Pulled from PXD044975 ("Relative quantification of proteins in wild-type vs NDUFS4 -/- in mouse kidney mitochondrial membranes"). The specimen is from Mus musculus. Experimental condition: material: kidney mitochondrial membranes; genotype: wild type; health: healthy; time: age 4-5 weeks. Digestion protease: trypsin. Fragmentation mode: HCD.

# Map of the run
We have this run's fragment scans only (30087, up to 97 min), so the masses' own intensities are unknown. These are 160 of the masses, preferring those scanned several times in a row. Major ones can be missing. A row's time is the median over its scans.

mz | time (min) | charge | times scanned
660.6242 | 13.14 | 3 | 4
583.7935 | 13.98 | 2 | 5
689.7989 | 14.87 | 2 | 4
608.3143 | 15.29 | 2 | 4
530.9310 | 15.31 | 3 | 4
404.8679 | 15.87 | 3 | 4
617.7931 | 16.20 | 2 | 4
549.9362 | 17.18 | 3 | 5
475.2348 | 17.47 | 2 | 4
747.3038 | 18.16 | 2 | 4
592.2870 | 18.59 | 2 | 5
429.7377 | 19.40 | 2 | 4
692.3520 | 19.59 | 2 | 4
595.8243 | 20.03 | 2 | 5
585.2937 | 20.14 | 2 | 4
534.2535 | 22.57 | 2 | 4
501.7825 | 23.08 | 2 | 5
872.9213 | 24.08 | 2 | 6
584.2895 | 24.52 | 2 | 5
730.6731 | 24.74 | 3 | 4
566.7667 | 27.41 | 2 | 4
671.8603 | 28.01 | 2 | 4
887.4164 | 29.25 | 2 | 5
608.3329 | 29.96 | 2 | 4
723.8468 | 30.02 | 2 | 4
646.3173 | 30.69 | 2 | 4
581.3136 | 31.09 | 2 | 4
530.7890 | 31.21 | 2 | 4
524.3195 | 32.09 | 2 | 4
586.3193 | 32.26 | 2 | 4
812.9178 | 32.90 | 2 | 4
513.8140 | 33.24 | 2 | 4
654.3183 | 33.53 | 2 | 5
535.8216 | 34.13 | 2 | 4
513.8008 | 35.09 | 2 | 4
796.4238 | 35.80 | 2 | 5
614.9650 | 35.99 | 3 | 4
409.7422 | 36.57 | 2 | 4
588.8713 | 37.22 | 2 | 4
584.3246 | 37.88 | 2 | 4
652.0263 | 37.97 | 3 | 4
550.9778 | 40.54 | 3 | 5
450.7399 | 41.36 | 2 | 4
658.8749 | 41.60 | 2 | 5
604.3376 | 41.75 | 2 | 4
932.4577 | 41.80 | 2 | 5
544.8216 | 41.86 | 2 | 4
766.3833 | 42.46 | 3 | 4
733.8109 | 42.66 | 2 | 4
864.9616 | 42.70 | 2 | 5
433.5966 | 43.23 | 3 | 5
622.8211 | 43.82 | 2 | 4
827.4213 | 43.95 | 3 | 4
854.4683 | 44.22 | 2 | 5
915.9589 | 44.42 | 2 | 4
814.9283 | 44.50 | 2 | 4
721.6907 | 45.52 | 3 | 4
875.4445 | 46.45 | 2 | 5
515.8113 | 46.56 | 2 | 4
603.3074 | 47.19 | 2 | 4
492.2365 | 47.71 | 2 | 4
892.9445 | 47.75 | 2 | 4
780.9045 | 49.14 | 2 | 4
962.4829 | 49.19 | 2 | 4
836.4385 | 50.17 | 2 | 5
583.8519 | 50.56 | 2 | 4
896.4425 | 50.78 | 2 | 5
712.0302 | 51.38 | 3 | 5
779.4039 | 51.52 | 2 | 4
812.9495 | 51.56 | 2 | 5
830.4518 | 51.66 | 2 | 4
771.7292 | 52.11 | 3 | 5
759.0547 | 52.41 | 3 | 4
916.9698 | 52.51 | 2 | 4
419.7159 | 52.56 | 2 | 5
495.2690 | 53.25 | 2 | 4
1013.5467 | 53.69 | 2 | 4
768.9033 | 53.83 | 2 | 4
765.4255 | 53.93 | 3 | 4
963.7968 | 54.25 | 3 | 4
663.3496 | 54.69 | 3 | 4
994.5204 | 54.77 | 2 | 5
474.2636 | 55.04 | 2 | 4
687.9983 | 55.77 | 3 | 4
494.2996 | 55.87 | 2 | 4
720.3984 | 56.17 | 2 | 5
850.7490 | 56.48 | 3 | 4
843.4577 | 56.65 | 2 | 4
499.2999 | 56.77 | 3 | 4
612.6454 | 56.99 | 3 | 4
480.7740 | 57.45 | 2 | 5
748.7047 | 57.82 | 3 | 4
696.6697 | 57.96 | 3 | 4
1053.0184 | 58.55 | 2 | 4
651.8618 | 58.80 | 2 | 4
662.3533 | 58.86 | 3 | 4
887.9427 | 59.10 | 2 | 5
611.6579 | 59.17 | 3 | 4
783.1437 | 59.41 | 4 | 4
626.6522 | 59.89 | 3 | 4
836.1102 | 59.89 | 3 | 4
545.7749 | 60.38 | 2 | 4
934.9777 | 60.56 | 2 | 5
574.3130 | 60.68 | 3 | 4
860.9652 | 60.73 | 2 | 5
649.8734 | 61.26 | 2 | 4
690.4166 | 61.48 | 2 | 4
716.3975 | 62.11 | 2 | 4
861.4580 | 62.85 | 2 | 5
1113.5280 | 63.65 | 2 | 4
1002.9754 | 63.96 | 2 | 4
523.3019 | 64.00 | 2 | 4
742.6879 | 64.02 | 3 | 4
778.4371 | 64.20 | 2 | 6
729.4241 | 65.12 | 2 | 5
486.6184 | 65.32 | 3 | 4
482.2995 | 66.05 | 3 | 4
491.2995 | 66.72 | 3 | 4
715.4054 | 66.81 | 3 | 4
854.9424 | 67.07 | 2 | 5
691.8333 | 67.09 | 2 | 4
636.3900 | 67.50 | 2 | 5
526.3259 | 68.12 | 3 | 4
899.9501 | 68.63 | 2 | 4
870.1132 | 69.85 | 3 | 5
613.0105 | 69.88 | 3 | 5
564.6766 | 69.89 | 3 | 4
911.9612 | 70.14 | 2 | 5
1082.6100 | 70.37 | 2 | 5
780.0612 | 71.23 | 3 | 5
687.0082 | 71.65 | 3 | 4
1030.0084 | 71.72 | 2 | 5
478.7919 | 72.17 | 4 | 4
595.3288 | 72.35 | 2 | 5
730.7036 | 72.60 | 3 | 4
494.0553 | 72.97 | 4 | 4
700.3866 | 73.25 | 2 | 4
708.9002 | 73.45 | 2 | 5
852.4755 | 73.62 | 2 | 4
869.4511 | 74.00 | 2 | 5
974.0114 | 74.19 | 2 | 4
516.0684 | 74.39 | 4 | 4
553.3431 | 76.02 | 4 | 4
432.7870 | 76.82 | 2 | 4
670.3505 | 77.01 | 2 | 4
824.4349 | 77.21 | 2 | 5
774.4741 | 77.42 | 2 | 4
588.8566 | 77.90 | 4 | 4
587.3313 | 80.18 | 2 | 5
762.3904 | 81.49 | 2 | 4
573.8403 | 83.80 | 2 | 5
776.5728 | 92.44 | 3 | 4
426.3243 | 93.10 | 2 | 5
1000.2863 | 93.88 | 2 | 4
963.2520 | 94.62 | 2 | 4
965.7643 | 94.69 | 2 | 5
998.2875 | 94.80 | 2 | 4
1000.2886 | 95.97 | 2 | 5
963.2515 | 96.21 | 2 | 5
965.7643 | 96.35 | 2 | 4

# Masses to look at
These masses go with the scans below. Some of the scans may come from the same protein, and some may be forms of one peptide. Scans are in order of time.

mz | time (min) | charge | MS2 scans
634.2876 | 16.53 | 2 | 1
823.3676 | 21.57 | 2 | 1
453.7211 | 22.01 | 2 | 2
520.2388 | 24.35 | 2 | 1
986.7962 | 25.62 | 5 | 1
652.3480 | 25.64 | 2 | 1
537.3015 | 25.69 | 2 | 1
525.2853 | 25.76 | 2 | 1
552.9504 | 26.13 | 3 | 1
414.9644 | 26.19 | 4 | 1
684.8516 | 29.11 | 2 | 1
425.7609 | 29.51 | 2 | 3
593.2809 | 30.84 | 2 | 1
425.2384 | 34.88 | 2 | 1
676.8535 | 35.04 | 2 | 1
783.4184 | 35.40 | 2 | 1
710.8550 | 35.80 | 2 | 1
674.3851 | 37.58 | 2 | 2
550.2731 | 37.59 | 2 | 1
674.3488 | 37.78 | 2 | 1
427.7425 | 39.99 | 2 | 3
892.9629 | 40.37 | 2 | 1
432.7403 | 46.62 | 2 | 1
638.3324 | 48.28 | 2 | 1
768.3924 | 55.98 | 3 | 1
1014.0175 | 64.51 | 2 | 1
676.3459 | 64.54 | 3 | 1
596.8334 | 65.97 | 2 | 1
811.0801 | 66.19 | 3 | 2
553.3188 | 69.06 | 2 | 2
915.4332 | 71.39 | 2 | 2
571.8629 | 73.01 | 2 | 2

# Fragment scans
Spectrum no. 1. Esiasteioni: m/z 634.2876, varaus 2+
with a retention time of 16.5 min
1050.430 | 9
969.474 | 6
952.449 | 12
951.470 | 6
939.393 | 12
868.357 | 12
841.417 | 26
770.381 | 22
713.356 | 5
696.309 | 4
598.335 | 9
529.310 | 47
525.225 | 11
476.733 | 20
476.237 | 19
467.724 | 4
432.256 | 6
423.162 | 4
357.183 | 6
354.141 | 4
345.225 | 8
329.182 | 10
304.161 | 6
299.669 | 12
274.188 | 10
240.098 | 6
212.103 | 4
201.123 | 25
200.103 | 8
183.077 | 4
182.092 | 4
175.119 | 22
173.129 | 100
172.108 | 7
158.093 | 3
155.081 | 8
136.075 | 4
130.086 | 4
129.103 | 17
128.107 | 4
Fragment matches:
158.093: y1-17
172.108: internal-QA-28
173.129: a2
175.119: y1
200.103: internal-QA
201.123: b2
274.188: y2
299.669: y6-98^2
329.182: b3
345.225: y3
357.183: y7-98^2
432.256: y4
525.225: y10-18^2
529.310: y5
598.335: y6-98
696.309: y6
713.356: y7-98
770.381: y8-98
841.417: y9-98
868.357: y8
939.393: y9
969.474: y10-98
1050.430: y10-17
Matches:
1) TVQAGDS(+79.97)PSAVR (confidence 99%)

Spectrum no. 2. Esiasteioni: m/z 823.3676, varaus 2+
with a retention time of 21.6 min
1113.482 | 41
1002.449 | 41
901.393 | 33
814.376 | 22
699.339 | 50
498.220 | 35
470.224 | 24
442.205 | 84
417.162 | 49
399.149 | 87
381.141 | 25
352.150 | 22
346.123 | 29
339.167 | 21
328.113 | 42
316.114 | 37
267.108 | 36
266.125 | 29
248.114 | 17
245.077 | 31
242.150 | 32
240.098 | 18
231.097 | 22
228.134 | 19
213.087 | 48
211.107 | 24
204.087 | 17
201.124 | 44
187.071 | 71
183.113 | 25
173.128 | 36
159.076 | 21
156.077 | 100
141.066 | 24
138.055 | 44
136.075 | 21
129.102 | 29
Fragment matches:
156.077: y1
159.076: a2
173.128: internal-TV-28
183.113: internal-TV-18
187.071: b2
201.124: internal-TV
213.087: internal-ET-18
228.134: internal-VQ
231.097: internal-ET
245.077: internal-DE
266.125: y2-18
267.108: y2-17
316.114: b3
328.113: internal-DET-18
346.123: internal-DET
399.149: b4-18
417.162: b4
442.205: y4
498.220: b5-18
699.339: y7
814.376: y8
901.393: y9
1002.449: y10
1113.482: y11-17
Matches:
1) ADETVQTSDGSISAQH (confidence 99%)

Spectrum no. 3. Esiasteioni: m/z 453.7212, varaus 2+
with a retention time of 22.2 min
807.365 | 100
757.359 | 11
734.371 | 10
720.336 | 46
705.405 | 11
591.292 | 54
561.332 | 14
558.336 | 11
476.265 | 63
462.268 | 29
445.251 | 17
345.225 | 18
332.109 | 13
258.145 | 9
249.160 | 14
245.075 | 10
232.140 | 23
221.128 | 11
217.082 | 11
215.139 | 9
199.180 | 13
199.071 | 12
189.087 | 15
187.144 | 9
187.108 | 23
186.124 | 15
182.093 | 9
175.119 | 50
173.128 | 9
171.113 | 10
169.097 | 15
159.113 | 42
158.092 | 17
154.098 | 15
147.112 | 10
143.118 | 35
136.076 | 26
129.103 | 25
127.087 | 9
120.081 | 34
Fragment matches:
143.118: internal-LG-28
158.092: y1-17
159.113: a2
169.097: b2-18
171.113: internal-LG
175.119: y1
187.108: b2
189.087: internal-SE-28
199.071: internal-SE-18
217.082: internal-SE
232.140: y2
245.075: internal-ED
332.109: internal-SED
345.225: y3
476.265: y4
591.292: y5
720.336: y6
807.365: y7
Matches:
1) VSEDMLGR (confidence 99%)

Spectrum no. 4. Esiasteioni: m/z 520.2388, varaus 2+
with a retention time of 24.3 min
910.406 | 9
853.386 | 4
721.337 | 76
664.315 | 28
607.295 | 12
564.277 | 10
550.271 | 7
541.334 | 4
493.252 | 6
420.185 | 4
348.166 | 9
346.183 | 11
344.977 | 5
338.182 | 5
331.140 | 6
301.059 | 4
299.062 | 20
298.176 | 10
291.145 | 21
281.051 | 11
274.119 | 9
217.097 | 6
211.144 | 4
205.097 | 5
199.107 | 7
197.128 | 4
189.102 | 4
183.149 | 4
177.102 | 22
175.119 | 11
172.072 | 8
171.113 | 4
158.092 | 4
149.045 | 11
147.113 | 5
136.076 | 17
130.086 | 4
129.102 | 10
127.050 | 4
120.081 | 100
Fragment matches:
120.081: imm. F
158.092: y1-17
172.072: b3
175.119: y1
177.102: internal-GF-28
205.097: internal-GF
346.183: y4
493.252: y5
550.271: y6
607.295: y7
664.315: y8
721.337: y9
Matches:
1) GGGFGGGGFGGGR (confidence 99%)

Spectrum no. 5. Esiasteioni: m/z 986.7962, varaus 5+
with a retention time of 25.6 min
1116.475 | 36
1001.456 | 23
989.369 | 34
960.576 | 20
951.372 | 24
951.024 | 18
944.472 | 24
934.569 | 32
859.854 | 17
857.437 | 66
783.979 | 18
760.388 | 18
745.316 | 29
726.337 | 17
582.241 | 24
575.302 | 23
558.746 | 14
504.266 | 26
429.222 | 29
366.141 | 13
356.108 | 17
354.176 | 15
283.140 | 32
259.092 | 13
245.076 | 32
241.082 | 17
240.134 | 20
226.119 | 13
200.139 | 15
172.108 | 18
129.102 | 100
Fragment matches: nothing assigned
Matches: none found

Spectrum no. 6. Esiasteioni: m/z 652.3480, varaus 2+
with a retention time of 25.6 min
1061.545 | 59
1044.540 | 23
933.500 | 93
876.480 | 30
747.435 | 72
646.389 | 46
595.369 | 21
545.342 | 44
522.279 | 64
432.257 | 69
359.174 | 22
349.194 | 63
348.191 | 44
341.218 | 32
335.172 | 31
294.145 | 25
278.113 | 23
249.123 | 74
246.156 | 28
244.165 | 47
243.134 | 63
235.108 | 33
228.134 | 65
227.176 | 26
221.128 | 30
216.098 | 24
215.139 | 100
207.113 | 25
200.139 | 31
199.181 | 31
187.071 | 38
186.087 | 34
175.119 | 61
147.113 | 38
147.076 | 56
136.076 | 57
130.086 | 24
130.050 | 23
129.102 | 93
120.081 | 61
Fragment matches:
175.119: y1
186.087: internal-QG
187.071: internal-GE
215.139: a2
243.134: b2
246.156: y2
432.257: y4
522.279: y10-18^2
545.342: y5
646.389: y6
747.435: y7
876.480: y8
933.500: y9
1044.540: y10-17
Matches:
1) LEQGETTLSVAR (confidence 99%)

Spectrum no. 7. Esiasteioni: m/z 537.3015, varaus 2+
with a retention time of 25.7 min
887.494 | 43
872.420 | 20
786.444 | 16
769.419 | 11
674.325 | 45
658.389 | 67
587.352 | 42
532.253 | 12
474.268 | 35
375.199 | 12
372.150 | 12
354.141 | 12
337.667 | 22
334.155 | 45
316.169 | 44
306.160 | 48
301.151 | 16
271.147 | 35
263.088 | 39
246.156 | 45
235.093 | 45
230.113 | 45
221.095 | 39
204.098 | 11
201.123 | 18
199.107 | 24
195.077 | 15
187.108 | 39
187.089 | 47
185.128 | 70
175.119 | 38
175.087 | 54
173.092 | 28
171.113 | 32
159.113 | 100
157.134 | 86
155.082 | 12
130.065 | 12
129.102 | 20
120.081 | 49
Fragment matches:
159.113: a2
175.119: y1
187.108: b2
246.156: y2
301.151: internal-TQA
375.199: y3
474.268: y4
587.352: y5
658.389: y6
769.419: y7-17
786.444: y7
887.494: y8
Matches:
1) SVTQAIVEAR (confidence 99%)

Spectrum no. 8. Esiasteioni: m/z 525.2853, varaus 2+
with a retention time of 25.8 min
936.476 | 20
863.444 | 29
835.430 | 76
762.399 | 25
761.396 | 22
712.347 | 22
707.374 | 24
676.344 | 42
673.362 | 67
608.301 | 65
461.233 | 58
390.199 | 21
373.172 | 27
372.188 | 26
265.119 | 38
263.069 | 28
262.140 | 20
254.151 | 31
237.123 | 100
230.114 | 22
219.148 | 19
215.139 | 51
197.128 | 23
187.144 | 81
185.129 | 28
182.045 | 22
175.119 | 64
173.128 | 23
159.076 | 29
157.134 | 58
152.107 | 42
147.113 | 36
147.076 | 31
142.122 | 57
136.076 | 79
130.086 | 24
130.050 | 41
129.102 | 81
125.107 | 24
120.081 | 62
Fragment matches:
120.081: imm. F
129.102: y1-18
130.086: y1-17
147.113: y1
159.076: internal-TG
187.144: a2
197.128: b2-18
215.139: b2
230.114: internal-TGA
254.151: b3-18
262.140: y2
372.188: y3-18
373.172: y3-17
390.199: y3
461.233: y4
608.301: y5
707.374: y6
835.430: y8
936.476: y9
Matches:
1) LTGAVFAQDK (confidence 99%)

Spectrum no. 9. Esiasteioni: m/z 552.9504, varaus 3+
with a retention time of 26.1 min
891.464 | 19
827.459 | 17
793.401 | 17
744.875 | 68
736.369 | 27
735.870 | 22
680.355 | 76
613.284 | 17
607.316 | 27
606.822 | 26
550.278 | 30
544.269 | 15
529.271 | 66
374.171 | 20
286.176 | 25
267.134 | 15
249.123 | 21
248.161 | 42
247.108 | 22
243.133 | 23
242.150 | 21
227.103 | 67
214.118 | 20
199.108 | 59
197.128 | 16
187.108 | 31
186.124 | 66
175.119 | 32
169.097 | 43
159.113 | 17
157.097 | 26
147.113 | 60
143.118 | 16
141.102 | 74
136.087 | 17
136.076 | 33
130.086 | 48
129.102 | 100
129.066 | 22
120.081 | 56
Fragment matches:
120.081: imm. F
129.102: y1-18
130.086: y1-17
141.102: a2
147.113: y1
169.097: b2
199.108: internal-PE-28
227.103: internal-PE
242.150: internal-QL
248.161: y2
374.171: internal-PEF
529.271: y13^3
550.278: y9^2
606.822: y10^2
680.355: y11^2
735.870: y12-18^2
736.369: y12-17^2
744.875: y12^2
793.401: y13^2
Matches:
1) APEFLSHDRDQLTK (confidence 99%)

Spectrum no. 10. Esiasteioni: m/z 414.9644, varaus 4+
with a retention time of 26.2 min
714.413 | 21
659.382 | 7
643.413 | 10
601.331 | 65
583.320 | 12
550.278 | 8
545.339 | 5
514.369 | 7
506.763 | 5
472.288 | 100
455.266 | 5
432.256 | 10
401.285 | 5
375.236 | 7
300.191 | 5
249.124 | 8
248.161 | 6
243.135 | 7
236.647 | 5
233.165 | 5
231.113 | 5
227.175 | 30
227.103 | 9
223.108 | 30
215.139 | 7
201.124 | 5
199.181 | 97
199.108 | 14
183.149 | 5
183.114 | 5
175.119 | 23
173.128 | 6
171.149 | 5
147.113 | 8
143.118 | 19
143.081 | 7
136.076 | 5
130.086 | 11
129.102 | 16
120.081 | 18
The same neutral mass as scan 9, at another charge and at about the same time. Shared peaks include scan 9's y1, y2 and y9^2.
Fragment matches:
120.081: imm. F
129.102: y1-18
130.086: y1-17
147.113: y1
236.647: y4-17^2
248.161: y2
506.763: y8^2
550.278: y9^2
Matches:
1) APEFLSHDRDQLTK (confidence 85%)
2) another sequence or form (confidence 15%)

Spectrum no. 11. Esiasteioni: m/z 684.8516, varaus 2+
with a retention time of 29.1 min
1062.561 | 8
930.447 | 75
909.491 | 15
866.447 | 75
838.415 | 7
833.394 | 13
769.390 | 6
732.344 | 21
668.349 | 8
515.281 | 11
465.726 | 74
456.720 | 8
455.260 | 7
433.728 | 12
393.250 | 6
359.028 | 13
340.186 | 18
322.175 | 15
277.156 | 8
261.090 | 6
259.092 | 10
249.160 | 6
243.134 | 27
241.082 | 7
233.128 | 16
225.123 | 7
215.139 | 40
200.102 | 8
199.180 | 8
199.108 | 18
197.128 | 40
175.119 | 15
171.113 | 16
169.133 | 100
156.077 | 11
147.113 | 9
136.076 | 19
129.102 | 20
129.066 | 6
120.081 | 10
Fragment matches:
175.119: y1
200.102: internal-AGA
215.139: a2
225.123: b2-18
243.134: b2
322.175: b3-18
340.186: b3
433.728: y10-64^2
456.720: y10-18^2
465.726: y10^2
668.349: y8-64
732.344: y8
769.390: y9-64
833.394: y9
866.447: y10-64
930.447: y10
1062.561: y12-64
Matches:
1) ELPVPTGGPM(+15.99)AGAR (confidence 90%)

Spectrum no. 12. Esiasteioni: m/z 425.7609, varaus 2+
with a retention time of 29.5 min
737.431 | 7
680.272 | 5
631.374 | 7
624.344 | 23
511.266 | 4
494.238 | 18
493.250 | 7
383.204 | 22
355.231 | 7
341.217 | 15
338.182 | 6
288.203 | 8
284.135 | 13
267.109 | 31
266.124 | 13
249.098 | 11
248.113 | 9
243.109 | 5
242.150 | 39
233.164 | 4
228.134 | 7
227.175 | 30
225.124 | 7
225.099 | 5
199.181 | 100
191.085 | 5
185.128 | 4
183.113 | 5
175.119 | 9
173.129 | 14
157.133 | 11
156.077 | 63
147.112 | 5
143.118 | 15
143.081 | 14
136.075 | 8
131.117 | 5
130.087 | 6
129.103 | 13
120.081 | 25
Fragment matches:
156.077: y1
199.181: a2
227.175: b2
228.134: internal-QV
242.150: internal-LQ
266.124: y2-18
267.109: y2-17
284.135: y2
341.217: internal-LQV
355.231: internal-LLQ
383.204: y3
493.250: y4-18
494.238: y4-17
511.266: y4
624.344: y5
737.431: y6
Matches:
1) LLLQVQH (confidence 99%)

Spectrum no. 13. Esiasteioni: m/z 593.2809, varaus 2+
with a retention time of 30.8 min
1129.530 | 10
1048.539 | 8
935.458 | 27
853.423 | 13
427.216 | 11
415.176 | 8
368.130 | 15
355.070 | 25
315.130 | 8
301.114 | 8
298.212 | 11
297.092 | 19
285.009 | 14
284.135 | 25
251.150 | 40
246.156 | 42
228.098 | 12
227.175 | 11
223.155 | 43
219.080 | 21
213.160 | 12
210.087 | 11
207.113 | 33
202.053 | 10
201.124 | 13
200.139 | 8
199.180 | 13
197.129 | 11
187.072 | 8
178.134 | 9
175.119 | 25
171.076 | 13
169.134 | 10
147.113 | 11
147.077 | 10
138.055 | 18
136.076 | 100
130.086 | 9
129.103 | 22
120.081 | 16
Fragment matches:
147.077: y1
228.098: b3-18
284.135: y2
315.130: b4-18
415.176: y3
427.216: y7^2
853.423: y7
Matches:
1) GSTSPDLLMHQ (confidence 85%)
2) another sequence or form (confidence 15%)

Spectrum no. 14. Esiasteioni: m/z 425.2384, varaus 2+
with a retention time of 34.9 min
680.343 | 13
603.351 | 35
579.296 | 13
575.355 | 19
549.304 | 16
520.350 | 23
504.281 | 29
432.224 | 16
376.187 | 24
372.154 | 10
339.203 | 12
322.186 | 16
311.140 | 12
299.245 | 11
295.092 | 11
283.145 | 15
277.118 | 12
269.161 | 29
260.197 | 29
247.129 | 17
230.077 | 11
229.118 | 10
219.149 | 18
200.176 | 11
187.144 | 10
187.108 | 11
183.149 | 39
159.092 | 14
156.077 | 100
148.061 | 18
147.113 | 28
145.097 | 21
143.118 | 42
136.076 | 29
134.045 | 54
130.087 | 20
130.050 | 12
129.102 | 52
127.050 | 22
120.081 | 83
Fragment matches:
120.081: imm. F
134.045: y1
200.176: a2
229.118: y2-18
247.129: y2
339.203: b3-18
376.187: internal-VEF
504.281: b4
575.355: a5
603.351: b5
Matches:
1) KVEFVLD (confidence 95%)

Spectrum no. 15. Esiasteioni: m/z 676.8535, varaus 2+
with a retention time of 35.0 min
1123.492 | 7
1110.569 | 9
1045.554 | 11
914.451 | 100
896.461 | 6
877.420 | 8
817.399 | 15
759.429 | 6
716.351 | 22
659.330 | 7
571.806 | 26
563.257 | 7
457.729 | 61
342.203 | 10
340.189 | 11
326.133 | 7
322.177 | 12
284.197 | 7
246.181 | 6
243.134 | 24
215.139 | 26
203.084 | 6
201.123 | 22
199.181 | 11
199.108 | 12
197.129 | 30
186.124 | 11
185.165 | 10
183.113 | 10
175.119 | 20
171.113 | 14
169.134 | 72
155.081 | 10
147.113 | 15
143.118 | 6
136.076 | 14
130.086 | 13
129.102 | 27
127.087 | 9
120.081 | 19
Compared with scan 11, this peptide measures about 16.00 Da lighter. Recurring here: that scan's b2, b3 and y1. Shifted by that mass, divided by the ion's charge: that scan's y8 to 716.351, y9 to 817.399, y10 to 914.451, y10^2 to 457.729.
Fragment matches:
127.087: internal-GP-28
155.081: internal-GP
169.134: internal-PV-28
171.113: internal-PT-28
175.119: y1
197.129: internal-PV
199.108: internal-PT
203.084: internal-MA
215.139: a2
243.134: b2
322.177: b3-18
340.189: b3
457.729: y10^2
659.330: y7
716.351: y8
817.399: y9
914.451: y10
1110.569: y12
Matches:
1) ELPVPTGGPMAGAR (confidence 99%)

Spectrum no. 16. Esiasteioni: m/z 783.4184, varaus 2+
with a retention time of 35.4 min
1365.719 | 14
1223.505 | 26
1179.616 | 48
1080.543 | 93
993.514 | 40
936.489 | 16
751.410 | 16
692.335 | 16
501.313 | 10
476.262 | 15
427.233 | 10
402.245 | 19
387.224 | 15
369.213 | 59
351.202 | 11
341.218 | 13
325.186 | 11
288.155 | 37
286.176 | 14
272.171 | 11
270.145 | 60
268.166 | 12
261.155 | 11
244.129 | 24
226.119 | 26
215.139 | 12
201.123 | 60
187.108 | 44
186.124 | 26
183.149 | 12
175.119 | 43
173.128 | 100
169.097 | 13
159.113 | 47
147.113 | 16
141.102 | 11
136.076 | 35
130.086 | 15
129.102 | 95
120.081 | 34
Fragment matches:
136.076: imm. Y
159.113: internal-VS-28
169.097: internal-VS-18
173.128: a2
175.119: y1
187.108: internal-VS
201.123: b2
226.119: internal-VSG-18
244.129: internal-VSG
268.166: internal-VSV-18
270.145: b3-18
286.176: internal-VSV
288.155: b3
369.213: b4-18
387.224: b4
402.245: y3
501.313: y4
751.410: y6
936.489: y8
993.514: y9
1080.543: y10
1179.616: y11
1365.719: y13
Matches:
1) TVSVVSGGQSYVLNR (confidence 99%)

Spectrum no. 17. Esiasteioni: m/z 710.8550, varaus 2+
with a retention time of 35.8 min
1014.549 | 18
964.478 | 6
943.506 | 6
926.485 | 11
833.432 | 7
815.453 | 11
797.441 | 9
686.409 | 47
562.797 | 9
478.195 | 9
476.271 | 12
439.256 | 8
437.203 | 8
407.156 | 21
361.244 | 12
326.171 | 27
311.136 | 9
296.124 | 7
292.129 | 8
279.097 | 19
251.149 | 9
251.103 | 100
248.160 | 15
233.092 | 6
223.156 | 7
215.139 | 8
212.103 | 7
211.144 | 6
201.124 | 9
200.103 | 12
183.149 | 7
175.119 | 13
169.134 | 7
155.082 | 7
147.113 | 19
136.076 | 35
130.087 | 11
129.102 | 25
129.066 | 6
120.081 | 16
Fragment matches:
129.102: y1-18
130.087: y1-17
136.076: imm. Y
147.113: y1
183.149: internal-PL-28
200.103: internal-QA
211.144: internal-PL
215.139: internal-LT
248.160: y2
251.103: a2
279.097: b2
292.129: internal-YQ
326.171: internal-PLD
361.244: y3
407.156: b3
439.256: internal-PLDL
476.271: y4
478.195: b4
562.797: y10-18^2
686.409: y6
797.441: y7-18
815.453: y7
926.485: y8-17
943.506: y8
1014.549: y9
Matches:
1) DYQAQEPLDLTK (confidence 99%)

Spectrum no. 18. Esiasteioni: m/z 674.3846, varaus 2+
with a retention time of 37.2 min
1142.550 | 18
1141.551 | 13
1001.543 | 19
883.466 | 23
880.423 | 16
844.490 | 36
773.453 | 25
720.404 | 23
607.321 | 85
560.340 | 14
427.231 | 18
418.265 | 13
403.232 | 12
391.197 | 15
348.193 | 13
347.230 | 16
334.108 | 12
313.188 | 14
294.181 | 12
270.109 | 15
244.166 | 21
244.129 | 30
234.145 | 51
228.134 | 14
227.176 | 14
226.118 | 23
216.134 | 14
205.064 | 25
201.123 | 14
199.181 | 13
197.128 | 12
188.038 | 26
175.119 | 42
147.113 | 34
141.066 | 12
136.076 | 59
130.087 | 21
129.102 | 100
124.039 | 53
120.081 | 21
Fragment matches:
120.081: imm. F
129.102: y1-18
130.087: y1-17
147.113: y1
216.134: a2
226.118: b2-18
228.134: internal-GVA
234.145: y2
244.129: b2
313.188: internal-VAAA
347.230: y3
391.197: b3
418.265: y4
560.340: y6
773.453: y9
844.490: y10
1001.543: b11
Matches:
1) KDFLAGGVAAAISK (confidence 99%)

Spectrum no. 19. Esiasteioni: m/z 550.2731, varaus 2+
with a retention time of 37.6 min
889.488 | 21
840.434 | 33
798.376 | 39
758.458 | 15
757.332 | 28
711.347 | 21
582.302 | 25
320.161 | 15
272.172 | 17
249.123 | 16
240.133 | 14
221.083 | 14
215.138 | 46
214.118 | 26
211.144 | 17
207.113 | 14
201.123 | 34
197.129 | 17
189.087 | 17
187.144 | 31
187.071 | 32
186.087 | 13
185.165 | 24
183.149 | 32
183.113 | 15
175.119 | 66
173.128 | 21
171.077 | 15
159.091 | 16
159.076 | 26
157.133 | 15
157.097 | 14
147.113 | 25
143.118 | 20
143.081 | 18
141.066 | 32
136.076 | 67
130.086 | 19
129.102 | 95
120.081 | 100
Fragment matches:
120.081: imm. F
136.076: imm. Y
171.077: b2-18
175.119: y1
189.087: b2
272.172: y2
582.302: y4
711.347: y5
798.376: y6
Matches:
1) STLSEFYPR (confidence 99%)

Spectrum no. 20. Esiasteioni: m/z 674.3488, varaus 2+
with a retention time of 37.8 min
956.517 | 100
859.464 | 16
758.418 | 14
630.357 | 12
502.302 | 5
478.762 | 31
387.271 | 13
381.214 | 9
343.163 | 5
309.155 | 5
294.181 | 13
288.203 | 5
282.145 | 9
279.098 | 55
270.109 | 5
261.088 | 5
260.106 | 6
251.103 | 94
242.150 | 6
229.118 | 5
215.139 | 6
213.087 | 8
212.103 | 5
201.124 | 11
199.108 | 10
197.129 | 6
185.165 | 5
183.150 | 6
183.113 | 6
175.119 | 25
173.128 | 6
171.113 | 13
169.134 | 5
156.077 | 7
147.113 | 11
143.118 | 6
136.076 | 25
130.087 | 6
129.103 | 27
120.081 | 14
Fragment matches:
136.076: imm. Y
171.113: internal-PT-28
175.119: y1
199.108: internal-PT
251.103: a2
261.088: b2-18
279.098: b2
288.203: y2
343.163: internal-QDV
387.271: y3
478.762: y8^2
502.302: y4
630.357: y5
758.418: y6
859.464: y7
956.517: y8
Matches:
1) DYIPTQQDVLR (confidence 99%)

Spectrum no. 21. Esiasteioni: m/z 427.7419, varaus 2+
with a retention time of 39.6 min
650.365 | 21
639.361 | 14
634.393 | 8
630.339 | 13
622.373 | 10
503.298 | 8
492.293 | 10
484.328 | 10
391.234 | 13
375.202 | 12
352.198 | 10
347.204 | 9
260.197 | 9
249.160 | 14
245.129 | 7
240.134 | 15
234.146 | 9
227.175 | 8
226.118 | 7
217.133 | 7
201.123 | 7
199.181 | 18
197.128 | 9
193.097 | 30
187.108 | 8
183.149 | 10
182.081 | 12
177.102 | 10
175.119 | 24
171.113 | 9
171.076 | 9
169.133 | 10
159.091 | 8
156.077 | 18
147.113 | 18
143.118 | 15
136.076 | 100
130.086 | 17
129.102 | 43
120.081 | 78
Fragment matches: nothing assigned
Matches: not identified

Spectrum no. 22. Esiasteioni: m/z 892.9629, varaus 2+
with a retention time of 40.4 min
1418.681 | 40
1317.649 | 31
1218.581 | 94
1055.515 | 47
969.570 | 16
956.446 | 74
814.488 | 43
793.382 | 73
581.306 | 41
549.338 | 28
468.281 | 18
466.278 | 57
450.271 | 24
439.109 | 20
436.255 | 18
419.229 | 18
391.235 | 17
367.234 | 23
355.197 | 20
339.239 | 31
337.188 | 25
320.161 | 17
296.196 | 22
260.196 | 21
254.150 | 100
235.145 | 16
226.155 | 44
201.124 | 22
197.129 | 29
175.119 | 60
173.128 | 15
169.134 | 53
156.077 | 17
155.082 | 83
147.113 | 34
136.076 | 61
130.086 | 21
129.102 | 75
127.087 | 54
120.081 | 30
Fragment matches:
127.087: a2
136.076: imm. Y
155.082: b2
169.134: internal-PV-28
173.128: internal-TV-28
175.119: y1
197.129: internal-PV
201.124: internal-TV
226.155: a3
254.150: b3
339.239: a4
367.234: b4
450.271: b5-18
466.278: y3
468.281: b5
549.338: b6-18
581.306: y4
793.382: y6
956.446: y7
1055.515: y8
1218.581: y9
1317.649: y10
Matches:
1) GPVLTVYVYPDDKYR (confidence 99%)

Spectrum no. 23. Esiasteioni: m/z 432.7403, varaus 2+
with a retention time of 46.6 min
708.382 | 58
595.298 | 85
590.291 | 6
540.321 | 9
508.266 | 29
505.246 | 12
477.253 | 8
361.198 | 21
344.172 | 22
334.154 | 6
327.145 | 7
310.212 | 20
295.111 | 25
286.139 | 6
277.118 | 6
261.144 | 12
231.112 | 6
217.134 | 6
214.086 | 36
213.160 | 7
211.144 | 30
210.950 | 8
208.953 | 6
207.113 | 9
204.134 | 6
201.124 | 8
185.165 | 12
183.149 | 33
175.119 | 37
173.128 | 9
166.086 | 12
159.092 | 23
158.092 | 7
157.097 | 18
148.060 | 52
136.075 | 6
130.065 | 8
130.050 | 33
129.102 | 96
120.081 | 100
Fragment matches:
120.081: imm. F
129.102: a2
157.097: b2
158.092: y1-17
159.092: imm. W
173.128: internal-LS-28
175.119: y1
185.165: internal-VL-28
201.124: internal-LS
213.160: internal-VL
334.154: internal-FW
344.172: y2-17
361.198: y2
508.266: y3
595.298: y4
708.382: y5
Matches:
1) GVLSFWR (confidence 99%)

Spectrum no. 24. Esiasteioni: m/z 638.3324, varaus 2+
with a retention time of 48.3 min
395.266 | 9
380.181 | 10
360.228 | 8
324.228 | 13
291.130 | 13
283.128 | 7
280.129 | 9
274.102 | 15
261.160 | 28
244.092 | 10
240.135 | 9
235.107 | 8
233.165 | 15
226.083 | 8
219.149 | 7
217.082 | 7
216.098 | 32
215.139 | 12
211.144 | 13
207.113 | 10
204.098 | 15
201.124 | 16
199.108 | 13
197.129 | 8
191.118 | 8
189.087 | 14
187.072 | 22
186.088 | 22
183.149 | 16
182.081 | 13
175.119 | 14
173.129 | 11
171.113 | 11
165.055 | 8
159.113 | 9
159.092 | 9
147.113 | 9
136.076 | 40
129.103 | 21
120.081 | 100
Fragment matches:
120.081: imm. F
173.129: a2
186.088: y2-18
187.072: y2-17
201.124: b2
204.098: y2
274.102: y3-17
291.130: y3
324.228: internal-PIL
395.266: internal-PILA
Matches:
1) VTNEPILAFSQG (confidence 60%)
2) another sequence or form (confidence 40%)

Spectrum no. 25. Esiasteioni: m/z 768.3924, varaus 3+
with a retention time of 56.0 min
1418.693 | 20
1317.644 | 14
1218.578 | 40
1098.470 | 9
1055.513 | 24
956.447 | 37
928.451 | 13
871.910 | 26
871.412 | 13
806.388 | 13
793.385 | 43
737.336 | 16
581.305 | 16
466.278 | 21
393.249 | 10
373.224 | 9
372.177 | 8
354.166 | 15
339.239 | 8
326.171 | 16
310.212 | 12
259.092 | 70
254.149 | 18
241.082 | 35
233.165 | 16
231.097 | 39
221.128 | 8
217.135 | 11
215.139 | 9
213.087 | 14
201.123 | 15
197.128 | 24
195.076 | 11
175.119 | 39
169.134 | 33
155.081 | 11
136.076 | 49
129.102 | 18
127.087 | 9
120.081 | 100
Relative to scan 22, the neutral mass is about 518.24 Da heavier. The peaks in common include scan 22's y1, y3, y4, y6, y7, y8, y9 and y10.
Fragment matches:
120.081: imm. F
127.087: internal-GP-28
136.076: imm. Y
155.081: internal-GP
169.134: internal-PV-28
175.119: y1
197.128: internal-PV
201.123: internal-TV
213.087: internal-PD
215.139: internal-LT
231.097: a2
241.082: b2-18
254.149: internal-GPV
259.092: b2
310.212: internal-PVL
354.166: b3-18
372.177: b3
466.278: y3
581.305: y4
793.385: y6
956.447: y7
1055.513: y8
1218.578: y9
1317.644: y10
1418.693: y11
Matches:
1) EEIFGPVLTVYVYPDDKYR (confidence 99%)

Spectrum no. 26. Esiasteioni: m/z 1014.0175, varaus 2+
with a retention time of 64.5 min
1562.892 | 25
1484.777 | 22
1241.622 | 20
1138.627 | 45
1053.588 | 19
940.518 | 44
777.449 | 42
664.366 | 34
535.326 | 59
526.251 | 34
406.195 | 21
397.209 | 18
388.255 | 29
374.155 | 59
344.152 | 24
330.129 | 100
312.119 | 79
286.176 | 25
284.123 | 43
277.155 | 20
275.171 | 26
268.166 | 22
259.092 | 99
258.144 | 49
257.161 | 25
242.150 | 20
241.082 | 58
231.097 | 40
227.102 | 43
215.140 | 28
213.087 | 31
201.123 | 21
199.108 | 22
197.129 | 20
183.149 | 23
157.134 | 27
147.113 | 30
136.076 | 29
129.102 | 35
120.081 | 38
Fragment matches:
120.081: imm. F
129.102: y1-18
136.076: imm. Y
147.113: y1
197.129: internal-LT-18
215.140: internal-LT
231.097: a2
241.082: b2-18
242.150: internal-LQ
257.161: y2-18
258.144: y2-17
259.092: b2
268.166: internal-ALT-18
275.171: y2
277.155: internal-LY
286.176: internal-ALT
312.119: b3-18
330.129: b3
388.255: y3
406.195: internal-YLE
526.251: b5-18
535.326: y4
664.366: y5
777.449: y6
940.518: y7
1053.588: y8
Matches:
1) EEALTSDDLLYLEFLQK (confidence 99%)

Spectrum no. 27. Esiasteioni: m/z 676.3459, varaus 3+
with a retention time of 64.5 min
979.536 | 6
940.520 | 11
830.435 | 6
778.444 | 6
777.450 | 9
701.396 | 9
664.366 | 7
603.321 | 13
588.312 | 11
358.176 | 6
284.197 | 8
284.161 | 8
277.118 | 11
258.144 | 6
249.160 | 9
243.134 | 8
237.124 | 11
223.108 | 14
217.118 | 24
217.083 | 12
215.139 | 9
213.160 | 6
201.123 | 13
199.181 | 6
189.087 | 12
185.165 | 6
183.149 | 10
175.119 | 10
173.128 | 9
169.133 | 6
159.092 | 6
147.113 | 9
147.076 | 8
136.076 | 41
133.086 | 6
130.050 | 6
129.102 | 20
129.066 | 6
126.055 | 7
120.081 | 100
Same neutral mass as scan 26, in a different charge state and at about the same time. The peaks in common include that scan's y1, y5, y6 and y7.
Fragment matches:
120.081: imm. F
129.102: y1-18
136.076: imm. Y
147.113: y1
258.144: y2-17
664.366: y5
777.450: y6
940.520: y7
Matches:
1) EEALTSDDLLYLEFLQK (confidence 85%)
2) another sequence or form (confidence 15%)

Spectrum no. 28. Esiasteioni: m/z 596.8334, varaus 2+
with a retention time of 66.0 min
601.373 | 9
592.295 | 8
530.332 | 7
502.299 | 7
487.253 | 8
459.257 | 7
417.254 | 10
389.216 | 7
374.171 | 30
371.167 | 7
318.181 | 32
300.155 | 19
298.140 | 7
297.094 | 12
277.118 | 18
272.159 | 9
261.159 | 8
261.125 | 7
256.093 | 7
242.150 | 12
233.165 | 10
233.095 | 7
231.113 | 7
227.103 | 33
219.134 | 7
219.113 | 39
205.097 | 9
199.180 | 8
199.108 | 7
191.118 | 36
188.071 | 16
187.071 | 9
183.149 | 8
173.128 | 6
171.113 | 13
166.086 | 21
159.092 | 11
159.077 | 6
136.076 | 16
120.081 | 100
Fragment matches:
120.081: imm. F
191.118: a2
199.108: internal-PE-28
219.113: b2
219.134: y2
227.103: internal-PE
233.165: internal-FL-28
261.159: internal-FL
277.118: internal-EF
298.140: internal-APE
318.181: b3
374.171: internal-PEF
417.254: b4
487.253: internal-PEFL
530.332: b5
592.295: y5
601.373: b6
Matches:
1) AFVVLAPEFLS (confidence 99%)

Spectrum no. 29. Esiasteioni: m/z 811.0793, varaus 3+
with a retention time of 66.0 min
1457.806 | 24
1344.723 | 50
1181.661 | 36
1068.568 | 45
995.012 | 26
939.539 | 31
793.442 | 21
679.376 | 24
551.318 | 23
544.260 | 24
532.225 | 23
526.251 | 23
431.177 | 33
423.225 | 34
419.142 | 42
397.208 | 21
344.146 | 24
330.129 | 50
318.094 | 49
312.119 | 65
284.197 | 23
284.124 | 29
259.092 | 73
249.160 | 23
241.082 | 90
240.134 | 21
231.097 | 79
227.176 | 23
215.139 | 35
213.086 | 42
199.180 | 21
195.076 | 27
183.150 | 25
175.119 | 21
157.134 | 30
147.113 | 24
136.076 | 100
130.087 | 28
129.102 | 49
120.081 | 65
Relative to scan 26, this peptide measures about 404.20 Da heavier. Recurring here: scan 26's b2, b3 and y1. Shifted by that mass: that scan's y2 to 679.376 (y5 here), y4 to 939.539 (y7 here), y5 to 1068.568 (y8 here), y6 to 1181.661 (y9 here), y7 to 1344.723 (y10 here).
Fragment matches:
120.081: imm. F
129.102: y1-18
130.087: y1-17
136.076: imm. Y
147.113: y1
199.180: internal-LL-28
215.139: internal-LT
227.176: internal-LL
231.097: a2
241.082: b2-18
259.092: b2
312.119: b3-18
318.094: internal-SDD
330.129: b3
344.146: internal-DDL
419.142: internal-TSDD
423.225: y3
431.177: internal-SDDL
526.251: b5-18
544.260: b5
551.318: y4
679.376: y5
939.539: y7
995.012: y16^2
1068.568: y8
1181.661: y9
1344.723: y10
1457.806: y11
Matches:
1) EEALTSDDLLYLEFLQKFEK (confidence 99%)

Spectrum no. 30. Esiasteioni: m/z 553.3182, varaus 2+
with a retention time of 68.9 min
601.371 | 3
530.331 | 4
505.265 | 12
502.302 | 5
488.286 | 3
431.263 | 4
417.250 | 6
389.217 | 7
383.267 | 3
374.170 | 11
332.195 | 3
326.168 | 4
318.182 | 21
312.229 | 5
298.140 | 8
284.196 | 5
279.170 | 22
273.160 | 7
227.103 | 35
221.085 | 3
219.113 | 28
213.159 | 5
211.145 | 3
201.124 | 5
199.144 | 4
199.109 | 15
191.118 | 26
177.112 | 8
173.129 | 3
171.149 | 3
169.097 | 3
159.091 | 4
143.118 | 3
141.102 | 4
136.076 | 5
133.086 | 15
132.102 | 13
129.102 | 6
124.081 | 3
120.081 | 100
Compared with scan 28, this peptide measures about 87.03 Da lighter. Recurring here: that scan's b2, b3, b4, b5 and b6. Moved by the same mass: scan 28's y2 to 132.102 (y1 here), y5 to 505.265 (y4 here).
Fragment matches:
120.081: imm. F
132.102: y1
141.102: internal-AP-28
169.097: internal-AP
171.149: internal-VV-28
191.118: a2
199.109: internal-PE-28
199.144: internal-VV
213.159: internal-VL
219.113: b2
227.103: internal-PE
279.170: y2
284.196: internal-VLA
298.140: internal-APE
312.229: internal-VVL
318.182: b3
374.170: internal-PEF
383.267: internal-VVLA
417.250: b4
505.265: y4
530.331: b5
601.371: b6
Matches:
1) AFVVLAPEFL (confidence 99%)

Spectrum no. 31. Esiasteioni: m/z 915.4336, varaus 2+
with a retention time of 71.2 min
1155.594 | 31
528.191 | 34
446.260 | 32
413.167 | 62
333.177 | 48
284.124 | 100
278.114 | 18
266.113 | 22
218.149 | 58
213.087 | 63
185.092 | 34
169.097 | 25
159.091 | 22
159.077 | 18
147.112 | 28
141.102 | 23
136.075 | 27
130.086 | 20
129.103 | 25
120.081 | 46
Fragment matches:
120.081: imm. F
129.103: y1-18
130.086: y1-17
141.102: internal-PA-28
147.112: y1
159.077: internal-GT
169.097: internal-PA
185.092: a2
213.087: b2
218.149: y2
266.113: b3-18
284.124: b3
333.177: y3
413.167: b4
446.260: y4
528.191: b5
1155.594: y11
Matches:
1) DPAEDFGTFFSAVIDAK (confidence 99%)

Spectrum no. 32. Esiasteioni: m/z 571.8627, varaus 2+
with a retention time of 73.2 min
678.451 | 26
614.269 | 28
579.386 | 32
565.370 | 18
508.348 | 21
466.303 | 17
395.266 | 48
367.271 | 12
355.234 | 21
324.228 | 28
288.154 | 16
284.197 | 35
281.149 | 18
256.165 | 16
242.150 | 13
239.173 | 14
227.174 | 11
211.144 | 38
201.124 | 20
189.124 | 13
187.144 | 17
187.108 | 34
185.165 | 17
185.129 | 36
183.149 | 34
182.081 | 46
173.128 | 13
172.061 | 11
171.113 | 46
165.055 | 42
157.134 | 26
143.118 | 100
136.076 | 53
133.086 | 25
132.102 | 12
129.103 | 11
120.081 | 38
Fragment matches:
136.076: imm. Y
143.118: a2
171.113: b2
182.081: y1
281.149: y2
284.197: b3
324.228: internal-PLI
355.234: b4
395.266: internal-LAPL
508.348: internal-PLIAL
565.370: b6
678.451: b7
Matches:
1) AVLAPLIALVY (confidence 99%)

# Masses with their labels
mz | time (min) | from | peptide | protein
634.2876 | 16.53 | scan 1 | TVQAGDS(+79.97)PSAVR | Cdhr5
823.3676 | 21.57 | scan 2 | ADETVQTSDGSISAQH | Cobll1
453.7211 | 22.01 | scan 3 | VSEDMLGR | Atp6v1b2 (or a close relative)
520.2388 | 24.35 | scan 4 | GGGFGGGGFGGGR | KRT2 of Homo sapiens (or a close relative), a contaminant
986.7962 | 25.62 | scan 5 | no label | -
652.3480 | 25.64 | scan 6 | LEQGETTLSVAR | Fahd2a
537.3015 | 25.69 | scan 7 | SVTQAIVEAR | Cdhr5
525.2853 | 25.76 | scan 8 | LTGAVFAQDK | Aldh4a1
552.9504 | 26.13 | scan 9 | APEFLSHDRDQLTK | Acsm2
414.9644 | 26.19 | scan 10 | APEFLSHDRDQLTK | Acsm2
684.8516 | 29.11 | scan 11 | ELPVPTGGPM(+15.99)AGAR | Atp6v1b2
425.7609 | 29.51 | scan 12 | LLLQVQH | Slc25a5 (or a close relative)
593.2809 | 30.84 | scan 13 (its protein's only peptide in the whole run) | GSTSPDLLMHQ | Kgd4 (rests on one peptide)
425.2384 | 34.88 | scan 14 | KVEFVLD | Acsm2
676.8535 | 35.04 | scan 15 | ELPVPTGGPMAGAR | Atp6v1b2
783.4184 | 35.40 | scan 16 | TVSVVSGGQSYVLNR | Treh
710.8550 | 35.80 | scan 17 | DYQAQEPLDLTK | Cobll1
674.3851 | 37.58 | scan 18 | KDFLAGGVAAAISK | Slc25a5
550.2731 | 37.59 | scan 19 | STLSEFYPR | Atp6v1b2
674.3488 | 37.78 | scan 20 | DYIPTQQDVLR | Gnai2
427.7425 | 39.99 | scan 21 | no label | -
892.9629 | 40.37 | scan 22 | GPVLTVYVYPDDKYR | Aldh4a1
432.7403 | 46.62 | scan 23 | GVLSFWR | Slc25a5
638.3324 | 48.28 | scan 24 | VTNEPILAFSQG (uncertain) | Aldh4a1, if the peptide is right
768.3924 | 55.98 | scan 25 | EEIFGPVLTVYVYPDDKYR | Aldh4a1
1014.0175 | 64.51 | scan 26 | EEALTSDDLLYLEFLQK | Atp6v1b2
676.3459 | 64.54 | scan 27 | EEALTSDDLLYLEFLQK | Atp6v1b2
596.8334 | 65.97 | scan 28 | AFVVLAPEFLS | Acsm2
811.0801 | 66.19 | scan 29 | EEALTSDDLLYLEFLQKFEK | Atp6v1b2
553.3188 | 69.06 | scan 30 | AFVVLAPEFL | Acsm2
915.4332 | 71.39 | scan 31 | DPAEDFGTFFSAVIDAK | Aldh4a1
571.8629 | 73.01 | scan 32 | AVLAPLIALVY | Tmx2

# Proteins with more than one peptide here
- Scans 1 and 7: 2 peptides of Cadherin-related family member 5 (Cdhr5, Q8VHF2). These scans cover residues 339-348 and 747-758 of its 831 residues.
- Scans 2 and 17: 2 peptides of Cordon-bleu protein-like 1 (Cobll1, Q3UMF0). These scans cover residues 236-247 and 711-726 of its 1273 residues.
- Scans 3, 11, 15, 19, 26, 27 and 29: 5 peptides of V-type proton ATPase subunit B, brain isoform (Atp6v1b2, P62814). These scans cover residues 16-29, 123-130, 441-460 and 498-506 of its 511 residues. 1 of the peptides could also come from a close relative.
- Scans 8, 22, 25 and 31: 4 peptides of Delta-1-pyrroline-5-carboxylate dehydrogenase, mitochondrial (Aldh4a1, Q8CHT0). These scans cover residues 378-394, 445-463 and 477-486 of its 562 residues. Scan 24 may belong here too.
- Scans 9, 10, 14, 28 and 30: 4 peptides of Acyl-coenzyme A synthetase ACSM2, mitochondrial (Acsm2, Q8K0L3). These scans cover residues 508-526 and 544-550 of its 575 residues.
- Scans 12, 18 and 23: 3 peptides of ADP/ATP translocase 2 (Slc25a5, P51881). These scans cover residues 10-23, 34-40 and 66-72 of its 298 residues. 1 of the peptides could also come from a close relative.